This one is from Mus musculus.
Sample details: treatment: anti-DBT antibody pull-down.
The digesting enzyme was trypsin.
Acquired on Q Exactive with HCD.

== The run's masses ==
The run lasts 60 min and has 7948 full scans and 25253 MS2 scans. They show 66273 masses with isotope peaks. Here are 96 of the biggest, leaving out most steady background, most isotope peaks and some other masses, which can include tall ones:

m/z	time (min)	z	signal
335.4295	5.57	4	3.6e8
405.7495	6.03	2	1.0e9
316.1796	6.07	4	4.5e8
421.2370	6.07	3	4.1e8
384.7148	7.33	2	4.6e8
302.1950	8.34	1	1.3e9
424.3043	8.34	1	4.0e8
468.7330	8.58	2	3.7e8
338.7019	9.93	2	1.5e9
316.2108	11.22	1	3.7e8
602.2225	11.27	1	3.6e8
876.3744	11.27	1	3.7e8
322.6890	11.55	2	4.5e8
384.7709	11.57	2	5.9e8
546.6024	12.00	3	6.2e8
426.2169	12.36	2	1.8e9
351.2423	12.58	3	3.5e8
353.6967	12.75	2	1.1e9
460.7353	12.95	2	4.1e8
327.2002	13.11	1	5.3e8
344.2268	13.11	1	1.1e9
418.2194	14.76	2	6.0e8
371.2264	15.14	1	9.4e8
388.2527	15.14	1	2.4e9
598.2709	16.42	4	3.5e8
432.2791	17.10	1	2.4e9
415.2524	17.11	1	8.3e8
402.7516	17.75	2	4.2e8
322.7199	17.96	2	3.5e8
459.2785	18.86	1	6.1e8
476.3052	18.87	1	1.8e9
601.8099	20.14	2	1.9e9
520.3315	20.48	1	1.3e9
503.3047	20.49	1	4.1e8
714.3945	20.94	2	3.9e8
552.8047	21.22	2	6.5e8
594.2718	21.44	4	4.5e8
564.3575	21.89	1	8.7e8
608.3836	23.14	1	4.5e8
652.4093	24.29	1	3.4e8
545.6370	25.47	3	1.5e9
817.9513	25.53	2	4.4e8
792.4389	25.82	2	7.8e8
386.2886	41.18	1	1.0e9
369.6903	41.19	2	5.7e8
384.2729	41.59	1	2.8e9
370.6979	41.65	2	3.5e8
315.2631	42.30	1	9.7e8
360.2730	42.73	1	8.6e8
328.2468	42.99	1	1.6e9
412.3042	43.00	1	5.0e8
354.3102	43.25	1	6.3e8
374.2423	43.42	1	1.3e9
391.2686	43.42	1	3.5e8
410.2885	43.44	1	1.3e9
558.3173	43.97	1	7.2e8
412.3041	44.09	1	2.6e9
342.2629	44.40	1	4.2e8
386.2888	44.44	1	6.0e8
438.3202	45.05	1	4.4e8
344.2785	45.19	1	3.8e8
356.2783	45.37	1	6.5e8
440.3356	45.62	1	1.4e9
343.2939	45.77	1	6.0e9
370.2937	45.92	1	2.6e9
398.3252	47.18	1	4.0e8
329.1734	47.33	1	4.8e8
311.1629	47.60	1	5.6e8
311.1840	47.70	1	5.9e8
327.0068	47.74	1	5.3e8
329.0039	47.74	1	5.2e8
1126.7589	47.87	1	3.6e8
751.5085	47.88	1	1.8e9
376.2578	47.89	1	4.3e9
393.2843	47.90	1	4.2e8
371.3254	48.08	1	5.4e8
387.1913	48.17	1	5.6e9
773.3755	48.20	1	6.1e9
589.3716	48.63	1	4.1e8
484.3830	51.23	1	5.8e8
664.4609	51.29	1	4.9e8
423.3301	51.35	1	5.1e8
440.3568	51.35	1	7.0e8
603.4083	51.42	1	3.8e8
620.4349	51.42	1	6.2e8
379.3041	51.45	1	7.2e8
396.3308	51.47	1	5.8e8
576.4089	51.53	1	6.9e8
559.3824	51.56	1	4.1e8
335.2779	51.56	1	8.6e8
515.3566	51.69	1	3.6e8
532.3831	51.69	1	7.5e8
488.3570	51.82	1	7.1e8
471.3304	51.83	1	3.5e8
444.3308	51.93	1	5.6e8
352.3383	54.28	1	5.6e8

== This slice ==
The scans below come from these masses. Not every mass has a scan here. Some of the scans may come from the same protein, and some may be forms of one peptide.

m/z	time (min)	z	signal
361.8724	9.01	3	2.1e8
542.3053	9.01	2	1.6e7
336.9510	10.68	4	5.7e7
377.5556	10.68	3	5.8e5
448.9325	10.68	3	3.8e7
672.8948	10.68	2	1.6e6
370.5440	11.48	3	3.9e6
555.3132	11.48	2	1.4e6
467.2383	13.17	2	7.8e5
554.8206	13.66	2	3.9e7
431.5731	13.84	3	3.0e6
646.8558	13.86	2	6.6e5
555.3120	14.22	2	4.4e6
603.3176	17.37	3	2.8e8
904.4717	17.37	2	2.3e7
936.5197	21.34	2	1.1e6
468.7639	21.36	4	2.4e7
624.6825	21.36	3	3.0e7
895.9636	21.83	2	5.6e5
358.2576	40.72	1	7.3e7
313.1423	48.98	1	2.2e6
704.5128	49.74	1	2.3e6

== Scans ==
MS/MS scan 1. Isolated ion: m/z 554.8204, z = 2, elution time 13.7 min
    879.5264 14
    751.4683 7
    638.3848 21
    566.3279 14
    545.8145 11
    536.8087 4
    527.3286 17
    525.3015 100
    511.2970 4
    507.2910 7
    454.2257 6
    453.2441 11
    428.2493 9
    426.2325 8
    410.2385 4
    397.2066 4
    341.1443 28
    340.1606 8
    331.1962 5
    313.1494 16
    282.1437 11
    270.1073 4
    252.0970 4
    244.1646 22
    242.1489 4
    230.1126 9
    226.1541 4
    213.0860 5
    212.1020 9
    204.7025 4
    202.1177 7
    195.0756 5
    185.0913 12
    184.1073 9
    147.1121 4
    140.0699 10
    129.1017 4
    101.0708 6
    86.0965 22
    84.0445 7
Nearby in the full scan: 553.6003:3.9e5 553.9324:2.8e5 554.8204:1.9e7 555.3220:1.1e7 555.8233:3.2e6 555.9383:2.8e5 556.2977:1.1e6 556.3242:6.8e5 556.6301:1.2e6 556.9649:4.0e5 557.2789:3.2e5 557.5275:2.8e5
Plausible peptides:
- QTGAILPPSPK (0.99)
Peaks accounted for: 84.0445 (imm. Q-17), 86.0965 (imm. L/I), 101.0708 (a1), 129.1017 (y1-18), 147.1121 (y1), 185.0913 (PS internal), 202.1177 (a2), 212.1020 (b2-18), 213.0860 (b2-17), 226.1541 (y2-18), 230.1126 (b2), 242.1489 (GAI internal), 244.1646 (y2), 270.1073 (b3-17), 282.1437 (PPS internal), 331.1962 (y3), 340.1606 (b4-18), 341.1443 (b4-17), 410.2385 (y4-18), 428.2493 (y4), 453.2441 (b5-18), 454.2257 (b5-17), 507.2910 (y5-18), 525.3015 (y5), 545.8145 (precursor-18^2), 566.3279 (b6-18), 638.3848 (y6), 751.4683 (y7), 879.5264 (y9)

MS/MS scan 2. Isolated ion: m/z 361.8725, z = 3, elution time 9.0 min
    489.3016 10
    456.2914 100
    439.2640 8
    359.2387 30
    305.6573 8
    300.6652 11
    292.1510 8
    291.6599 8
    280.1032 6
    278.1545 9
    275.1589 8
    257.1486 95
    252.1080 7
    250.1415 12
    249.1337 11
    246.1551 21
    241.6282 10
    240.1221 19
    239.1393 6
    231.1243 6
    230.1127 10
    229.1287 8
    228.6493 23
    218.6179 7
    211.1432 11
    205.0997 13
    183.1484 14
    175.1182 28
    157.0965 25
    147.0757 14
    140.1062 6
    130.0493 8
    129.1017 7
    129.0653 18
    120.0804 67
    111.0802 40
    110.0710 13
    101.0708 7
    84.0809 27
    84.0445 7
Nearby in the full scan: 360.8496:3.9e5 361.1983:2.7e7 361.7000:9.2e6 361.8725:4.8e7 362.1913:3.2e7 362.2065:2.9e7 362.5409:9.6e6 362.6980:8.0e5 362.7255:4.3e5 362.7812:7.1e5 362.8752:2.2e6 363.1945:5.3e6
Plausible peptides:
- KHNFTPLAR (0.99)
Peaks accounted for: 84.0809 (imm. K-17), 110.0710 (imm. H), 120.0804 (imm. F), 175.1182 (y1), 183.1484 (PL-28 internal), 211.1432 (PL internal), 228.6493 (y4^2), 229.1287 (y2-17), 246.1551 (y2), 249.1337 (b2-17), 252.1080 (HN internal), 305.6573 (b5-18^2), 359.2387 (y3), 439.2640 (y4-17), 456.2914 (y4)

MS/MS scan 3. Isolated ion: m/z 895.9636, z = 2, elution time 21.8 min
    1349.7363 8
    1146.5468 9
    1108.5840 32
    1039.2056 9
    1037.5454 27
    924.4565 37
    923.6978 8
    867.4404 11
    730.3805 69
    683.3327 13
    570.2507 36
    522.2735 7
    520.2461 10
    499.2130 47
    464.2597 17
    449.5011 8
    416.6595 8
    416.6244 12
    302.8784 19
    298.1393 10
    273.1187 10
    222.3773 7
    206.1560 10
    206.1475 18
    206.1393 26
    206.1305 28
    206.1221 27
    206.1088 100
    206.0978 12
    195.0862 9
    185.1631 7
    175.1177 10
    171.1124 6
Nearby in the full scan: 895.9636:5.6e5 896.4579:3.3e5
Plausible peptides:
- TN[Ammonia-loss]VSGGAIALGHPLGGSGSR (0.40)
Peaks accounted for: 171.1124 (LG internal), 175.1177 (y1), 195.0862 (GH internal), 273.1187 (SGGA internal), 298.1393 (b3), 499.2130 (b6), 520.2461 (y6), 570.2507 (b7), 683.3327 (b8), 730.3805 (y8), 924.4565 (y10), 1037.5454 (y11), 1108.5840 (y12), 1349.7363 (y15)

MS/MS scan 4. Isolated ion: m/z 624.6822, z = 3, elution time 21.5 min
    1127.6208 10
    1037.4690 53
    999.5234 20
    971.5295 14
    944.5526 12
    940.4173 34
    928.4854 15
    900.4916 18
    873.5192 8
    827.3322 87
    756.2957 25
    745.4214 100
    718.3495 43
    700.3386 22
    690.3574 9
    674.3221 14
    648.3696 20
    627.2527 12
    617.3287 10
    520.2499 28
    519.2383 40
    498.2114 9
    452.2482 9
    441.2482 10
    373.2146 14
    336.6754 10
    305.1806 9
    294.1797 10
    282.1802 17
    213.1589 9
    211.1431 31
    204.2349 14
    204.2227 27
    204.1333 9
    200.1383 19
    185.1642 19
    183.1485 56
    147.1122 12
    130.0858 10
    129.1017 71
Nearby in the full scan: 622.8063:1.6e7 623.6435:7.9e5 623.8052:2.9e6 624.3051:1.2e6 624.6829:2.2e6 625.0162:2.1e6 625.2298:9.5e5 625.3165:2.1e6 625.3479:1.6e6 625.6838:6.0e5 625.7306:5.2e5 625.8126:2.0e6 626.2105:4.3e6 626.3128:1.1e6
Plausible peptides:
- DRTFPTPIAKPPVFTGK (0.99)
Peaks accounted for: 129.1017 (y1-18), 130.0858 (y1-17), 147.1122 (y1), 204.1333 (y2), 282.1802 (PIA internal), 294.1797 (PPV internal), 305.1806 (y3), 373.2146 (y7^2), 441.2482 (PPVF internal), 452.2482 (y4), 520.2499 (b4), 648.3696 (y6), 690.3574 (a6), 700.3386 (b6-18), 718.3495 (b6), 745.4214 (y7), 873.5192 (y8), 900.4916 (a8), 928.4854 (b8), 944.5526 (y9), 971.5295 (a9), 999.5234 (b9), 1127.6208 (b10)

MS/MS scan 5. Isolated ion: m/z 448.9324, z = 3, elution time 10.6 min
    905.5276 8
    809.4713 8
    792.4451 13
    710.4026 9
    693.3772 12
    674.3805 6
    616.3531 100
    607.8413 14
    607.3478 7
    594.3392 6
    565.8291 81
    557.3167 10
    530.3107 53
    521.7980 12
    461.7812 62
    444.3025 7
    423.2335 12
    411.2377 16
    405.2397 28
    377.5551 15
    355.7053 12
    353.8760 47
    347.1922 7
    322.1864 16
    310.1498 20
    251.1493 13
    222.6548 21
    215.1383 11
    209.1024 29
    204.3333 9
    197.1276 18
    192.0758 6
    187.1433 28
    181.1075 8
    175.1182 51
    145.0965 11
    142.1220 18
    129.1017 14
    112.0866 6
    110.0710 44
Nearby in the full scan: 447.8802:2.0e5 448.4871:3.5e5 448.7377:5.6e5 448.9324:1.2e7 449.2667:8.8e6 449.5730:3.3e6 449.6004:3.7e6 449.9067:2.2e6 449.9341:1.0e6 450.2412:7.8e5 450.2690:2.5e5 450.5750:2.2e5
Plausible peptides:
- ITAHLVHELRR (0.99)
Peaks accounted for: 110.0710 (imm. H), 112.0866 (imm. R-17), 175.1182 (y1), 181.1075 (AH-28 internal), 187.1433 (a2), 197.1276 (b2-18), 209.1024 (AH internal), 215.1383 (b2), 222.6548 (y3^2), 251.1493 (HL internal), 310.1498 (TAH internal), 322.1864 (AHL internal), 347.1922 (y5-17^2), 353.8760 (y8^3), 355.7053 (y5^2), 377.5551 (y9^3), 405.2397 (y6^2), 411.2377 (y10^3), 423.2335 (b4), 444.3025 (y3), 461.7812 (y7^2), 521.7980 (y8-17^2), 530.3107 (y8^2), 557.3167 (y9-17^2), 565.8291 (y9^2), 607.3478 (y10-18^2), 607.8413 (y10-17^2), 616.3531 (y10^2), 693.3772 (y5-17), 710.4026 (y5), 792.4451 (y6-17), 809.4713 (y6), 905.5276 (y7-17)

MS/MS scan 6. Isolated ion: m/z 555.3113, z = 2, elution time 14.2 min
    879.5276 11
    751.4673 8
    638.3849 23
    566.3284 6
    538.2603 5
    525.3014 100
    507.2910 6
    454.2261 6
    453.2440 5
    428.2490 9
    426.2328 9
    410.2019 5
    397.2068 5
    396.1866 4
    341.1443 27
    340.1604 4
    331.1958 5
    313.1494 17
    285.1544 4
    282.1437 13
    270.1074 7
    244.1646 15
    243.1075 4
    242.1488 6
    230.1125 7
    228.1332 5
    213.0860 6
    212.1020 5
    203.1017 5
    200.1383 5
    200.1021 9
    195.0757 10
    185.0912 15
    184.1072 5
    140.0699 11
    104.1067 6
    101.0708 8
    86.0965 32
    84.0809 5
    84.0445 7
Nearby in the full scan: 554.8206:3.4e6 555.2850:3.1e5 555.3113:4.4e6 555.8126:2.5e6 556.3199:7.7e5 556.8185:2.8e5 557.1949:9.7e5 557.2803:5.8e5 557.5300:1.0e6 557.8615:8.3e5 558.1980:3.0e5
Plausible peptides:
- QTGAILPPSPK via the M+1 peak (0.90)
Peaks accounted for: 84.0445 (imm. Q-17), 84.0809 (imm. K-17), 86.0965 (imm. L/I), 101.0708 (a1), 185.0912 (PS internal), 212.1020 (b2-18), 213.0860 (b2-17), 230.1125 (b2), 242.1488 (GAI internal), 244.1646 (y2), 270.1074 (b3-17), 282.1437 (PPS internal), 331.1958 (y3), 340.1604 (b4-18), 341.1443 (b4-17), 428.2490 (y4), 453.2440 (b5-18), 454.2261 (b5-17), 507.2910 (y5-18), 525.3014 (y5), 566.3284 (b6-18), 638.3849 (y6), 751.4673 (y7), 879.5276 (y9)

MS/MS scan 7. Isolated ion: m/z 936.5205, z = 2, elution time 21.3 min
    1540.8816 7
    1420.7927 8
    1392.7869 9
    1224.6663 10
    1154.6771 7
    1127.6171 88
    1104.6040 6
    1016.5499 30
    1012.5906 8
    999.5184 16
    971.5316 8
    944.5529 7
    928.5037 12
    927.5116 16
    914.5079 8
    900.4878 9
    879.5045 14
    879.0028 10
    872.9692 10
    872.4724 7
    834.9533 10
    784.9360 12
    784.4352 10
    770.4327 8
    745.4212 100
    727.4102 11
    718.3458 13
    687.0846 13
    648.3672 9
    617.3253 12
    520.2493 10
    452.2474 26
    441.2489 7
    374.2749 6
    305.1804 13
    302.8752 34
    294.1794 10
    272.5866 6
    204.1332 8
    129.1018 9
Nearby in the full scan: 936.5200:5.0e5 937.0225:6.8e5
Same neutral mass as scan 4, at another charge and at about the same time. Shared peaks include scan 4's b9, b10, y2, y3, y4, y6, y7 and y9.
Plausible peptides:
- DRTFPTPIAKPPVFTGK (0.99)
Peaks accounted for: 129.1018 (y1-18), 204.1332 (y2), 294.1794 (PPV internal), 305.1804 (y3), 441.2489 (PPVF internal), 452.2474 (y4), 520.2493 (b4), 648.3672 (y6), 718.3458 (b6), 727.4102 (y7-18), 745.4212 (y7), 784.4352 (b14^2), 784.9360 (b14^2 isotope), 834.9533 (b15^2), 879.0028 (y16^2), 879.5045 (y16^2 isotope), 927.5116 (precursor-18^2), 944.5529 (y9), 971.5316 (a9), 999.5184 (b9), 1127.6171 (b10), 1154.6771 (y11), 1224.6663 (b11), 1392.7869 (a13), 1420.7927 (b13)

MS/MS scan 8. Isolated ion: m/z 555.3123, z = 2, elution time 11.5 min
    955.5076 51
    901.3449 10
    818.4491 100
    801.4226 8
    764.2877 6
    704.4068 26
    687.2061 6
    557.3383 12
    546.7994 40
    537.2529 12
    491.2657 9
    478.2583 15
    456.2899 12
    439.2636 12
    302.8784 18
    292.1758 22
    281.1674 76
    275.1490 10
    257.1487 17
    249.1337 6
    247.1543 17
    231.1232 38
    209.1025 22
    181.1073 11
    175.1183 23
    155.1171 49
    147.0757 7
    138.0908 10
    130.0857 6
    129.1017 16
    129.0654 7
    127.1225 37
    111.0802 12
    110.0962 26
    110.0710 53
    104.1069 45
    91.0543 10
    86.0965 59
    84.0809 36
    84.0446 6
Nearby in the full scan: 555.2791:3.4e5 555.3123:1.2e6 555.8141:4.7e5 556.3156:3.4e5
Plausible peptides:
- [Delta:H(2)C(2)]-KHNFTPLAR (0.90)
Peaks accounted for: 84.0809 (imm. K-17), 86.0965 (imm. L/I), 110.0710 (imm. H), 127.1225 (a1), 155.1171 (b1), 175.1183 (y1), 275.1490 (b2-17), 292.1758 (b2), 439.2636 (y4-17), 456.2899 (y4), 478.2583 (y8^2), 546.7994 (precursor-17^2), 557.3383 (y5), 704.4068 (y6), 801.4226 (y7-17), 818.4491 (y7), 955.5076 (y8)

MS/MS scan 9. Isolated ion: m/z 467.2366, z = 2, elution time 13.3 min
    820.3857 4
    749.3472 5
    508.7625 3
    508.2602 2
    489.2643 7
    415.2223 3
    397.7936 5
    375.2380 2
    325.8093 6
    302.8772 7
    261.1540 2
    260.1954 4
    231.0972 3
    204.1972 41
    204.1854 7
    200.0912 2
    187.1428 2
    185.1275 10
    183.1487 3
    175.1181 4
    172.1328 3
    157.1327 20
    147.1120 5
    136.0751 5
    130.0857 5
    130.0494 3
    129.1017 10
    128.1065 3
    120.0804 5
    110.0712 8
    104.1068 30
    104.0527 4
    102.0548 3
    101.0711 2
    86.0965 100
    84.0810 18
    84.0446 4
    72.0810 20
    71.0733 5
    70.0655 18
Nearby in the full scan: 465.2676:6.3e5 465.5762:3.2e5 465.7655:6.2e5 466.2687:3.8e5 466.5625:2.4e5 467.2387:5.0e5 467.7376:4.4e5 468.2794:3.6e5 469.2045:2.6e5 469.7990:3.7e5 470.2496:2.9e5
Plausible peptides:
- LAMEN[Deamidated]NIK (0.45)
- LAMENN[Deamidated]IK (0.35)
Peaks accounted for (top candidate): 84.0446 (imm. E-18), 84.0810 (imm. K-17), 86.0965 (imm. L/I), 102.0548 (imm. E), 104.0527 (imm. M), 129.1017 (y1-18), 130.0857 (y1-17), 147.1120 (y1), 157.1327 (a2), 185.1275 (b2), 260.1954 (y2), 489.2643 (y4), 749.3472 (y6), 820.3857 (y7)

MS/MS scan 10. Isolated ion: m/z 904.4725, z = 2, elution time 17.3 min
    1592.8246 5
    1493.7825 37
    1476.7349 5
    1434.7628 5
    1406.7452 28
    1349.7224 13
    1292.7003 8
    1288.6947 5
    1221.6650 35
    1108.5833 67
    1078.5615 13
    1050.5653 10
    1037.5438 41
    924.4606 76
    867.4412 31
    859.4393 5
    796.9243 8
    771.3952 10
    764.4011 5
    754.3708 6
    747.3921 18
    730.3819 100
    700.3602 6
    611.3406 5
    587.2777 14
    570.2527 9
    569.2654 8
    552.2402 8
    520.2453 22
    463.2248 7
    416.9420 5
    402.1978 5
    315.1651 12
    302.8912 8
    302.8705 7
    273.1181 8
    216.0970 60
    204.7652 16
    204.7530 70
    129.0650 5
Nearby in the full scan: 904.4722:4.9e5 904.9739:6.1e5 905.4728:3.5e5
Plausible peptides:
- TNVSGGAIALGHPLGGSGSR (0.99)
Peaks accounted for: 129.0650 (GA internal), 216.0970 (b2), 273.1181 (SGGA internal), 315.1651 (b3), 402.1978 (b4), 463.2248 (y5), 520.2453 (y6), 569.2654 (b7-18), 570.2527 (b7-17), 587.2777 (b7), 611.3406 (y13^2), 700.3602 (b8), 730.3819 (y8), 747.3921 (y17^2), 754.3708 (b9-17), 771.3952 (b9), 796.9243 (y18^2), 867.4412 (y9), 924.4606 (y10), 1037.5438 (y11), 1050.5653 (a12), 1078.5615 (b12), 1108.5833 (y12), 1221.6650 (y13), 1288.6947 (b14), 1292.7003 (y14), 1349.7224 (y15), 1406.7452 (y16), 1493.7825 (y17)

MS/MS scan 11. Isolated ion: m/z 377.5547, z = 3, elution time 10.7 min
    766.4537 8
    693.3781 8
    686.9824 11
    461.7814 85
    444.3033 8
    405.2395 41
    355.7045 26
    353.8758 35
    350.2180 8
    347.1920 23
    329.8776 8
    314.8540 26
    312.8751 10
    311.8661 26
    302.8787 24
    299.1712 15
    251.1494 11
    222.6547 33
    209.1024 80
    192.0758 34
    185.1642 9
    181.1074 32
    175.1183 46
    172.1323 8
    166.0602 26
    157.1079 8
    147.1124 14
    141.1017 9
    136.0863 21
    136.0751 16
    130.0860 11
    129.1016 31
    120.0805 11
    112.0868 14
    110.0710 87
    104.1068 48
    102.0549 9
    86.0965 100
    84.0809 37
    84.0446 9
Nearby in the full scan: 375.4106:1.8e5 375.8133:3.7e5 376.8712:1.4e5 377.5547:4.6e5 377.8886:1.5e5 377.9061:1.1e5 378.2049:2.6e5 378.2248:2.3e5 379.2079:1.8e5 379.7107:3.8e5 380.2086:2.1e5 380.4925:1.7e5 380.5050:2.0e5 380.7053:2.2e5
Compared with scan 5, this peptide measures about 214.13 Da lighter. The two peak together, so the shorter may have broken off the longer in the ion source. The peaks in common include that scan's y1, y3, y3^2, y5^2, y6^2, y7^2 and y8^3. Shifted by that mass: scan 5's b4 to 209.1024 (b2 here).
Plausible peptides:
- AHLVHELRR (0.99)
Peaks accounted for: 84.0446 (imm. E-18), 86.0965 (imm. L/I), 102.0549 (imm. E), 110.0710 (imm. H), 112.0868 (imm. R-17), 157.1079 (y1-18), 175.1183 (y1), 181.1074 (a2), 209.1024 (b2), 222.6547 (y3^2), 251.1494 (HL internal), 347.1920 (y5-17^2), 350.2180 (HLV internal), 353.8758 (y8^3), 355.7045 (y5^2), 405.2395 (y6^2), 444.3033 (y3), 461.7814 (y7^2), 693.3781 (y5-17)

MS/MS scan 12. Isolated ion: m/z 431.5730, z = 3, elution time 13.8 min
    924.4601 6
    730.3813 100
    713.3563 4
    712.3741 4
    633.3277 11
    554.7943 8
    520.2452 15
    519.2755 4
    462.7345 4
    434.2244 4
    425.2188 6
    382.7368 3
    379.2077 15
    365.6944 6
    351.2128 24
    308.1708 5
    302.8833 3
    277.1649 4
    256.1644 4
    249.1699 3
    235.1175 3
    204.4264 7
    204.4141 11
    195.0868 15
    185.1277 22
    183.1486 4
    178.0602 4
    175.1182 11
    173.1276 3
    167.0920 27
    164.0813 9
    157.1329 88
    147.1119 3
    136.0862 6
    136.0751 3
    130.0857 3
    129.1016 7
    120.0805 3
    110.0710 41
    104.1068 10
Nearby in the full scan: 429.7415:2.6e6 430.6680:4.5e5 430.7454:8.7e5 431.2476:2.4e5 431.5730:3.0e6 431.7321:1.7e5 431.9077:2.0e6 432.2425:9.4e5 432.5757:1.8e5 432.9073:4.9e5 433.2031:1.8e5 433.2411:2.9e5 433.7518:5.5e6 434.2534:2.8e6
Against scan 10, this peptide measures about 515.23 Da lighter. Recurring here: scan 10's y6, y8 and y10. Moved by the same mass: scan 10's b8 to 185.1277 (b2 here), b9 to 256.1644 (b3 here).
Plausible peptides:
- AIALGHPLGGSGSR (0.99)
Peaks accounted for: 110.0710 (imm. H), 157.1329 (a2), 167.0920 (GH-28 internal), 175.1182 (y1), 185.1277 (b2), 195.0868 (GH internal), 235.1175 (HP internal), 256.1644 (b3), 308.1708 (LGH internal), 365.6944 (y8^2), 379.2077 (ALGH internal), 425.2188 (y9-18^2), 434.2244 (y9^2), 462.7345 (y10^2), 519.2755 (y11^2), 520.2452 (y6), 554.7943 (y12^2), 633.3277 (y7), 712.3741 (y8-18), 713.3563 (y8-17), 730.3813 (y8), 924.4601 (y10)

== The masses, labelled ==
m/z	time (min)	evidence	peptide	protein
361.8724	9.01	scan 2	KHNFTPLAR	Acaa2
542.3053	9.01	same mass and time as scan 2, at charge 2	KHNFTPLAR	Acaa2
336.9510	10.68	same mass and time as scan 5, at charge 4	ITAHLVHELRR	Acaa2
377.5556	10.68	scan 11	AHLVHELRR	Acaa2
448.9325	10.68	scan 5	ITAHLVHELRR	Acaa2
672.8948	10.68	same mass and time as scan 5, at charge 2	ITAHLVHELRR	Acaa2
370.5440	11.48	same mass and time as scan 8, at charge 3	[Delta:H(2)C(2)]-KHNFTPLAR	Acaa2
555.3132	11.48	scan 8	[Delta:H(2)C(2)]-KHNFTPLAR	Acaa2
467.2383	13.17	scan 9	LAMEN[Deamidated]NIK (only a guess)	Dbt, if the peptide is right
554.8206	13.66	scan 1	QTGAILPPSPK	Dbt
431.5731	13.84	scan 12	AIALGHPLGGSGSR	Acaa2
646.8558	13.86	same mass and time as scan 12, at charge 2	AIALGHPLGGSGSR	Acaa2
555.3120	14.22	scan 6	QTGAILPPSPK via the M+1 peak	Dbt
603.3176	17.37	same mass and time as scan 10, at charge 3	TNVSGGAIALGHPLGGSGSR	Acaa2
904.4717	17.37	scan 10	TNVSGGAIALGHPLGGSGSR	Acaa2
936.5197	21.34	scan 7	DRTFPTPIAKPPVFTGK	Dbt
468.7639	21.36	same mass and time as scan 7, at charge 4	DRTFPTPIAKPPVFTGK	Dbt
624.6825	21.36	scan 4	DRTFPTPIAKPPVFTGK	Dbt
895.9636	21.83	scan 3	TN[Ammonia-loss]VSGGAIALGHPLGGSGSR (only a guess)	Acaa2, if the peptide is right
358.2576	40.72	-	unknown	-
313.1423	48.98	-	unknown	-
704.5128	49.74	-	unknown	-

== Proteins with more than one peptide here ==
- Scans 1, 4, 6 and 7: 2 peptides of Lipoamide acyltransferase component of branched-chain alpha-keto acid dehydrogenase complex, mitochondrial (Dbt, P53395). These scans cover residues 212-222 and 234-250 of its 482 residues. Scan 9 may belong here too.
- Scans 2, 5, 8, 10, 11 and 12: 5 peptides of 3-ketoacyl-CoA thiolase, mitochondrial (Acaa2, Q8BWT1). These scans cover residues 270-278 and 341-371 of its 397 residues. Scan 3 may belong here too.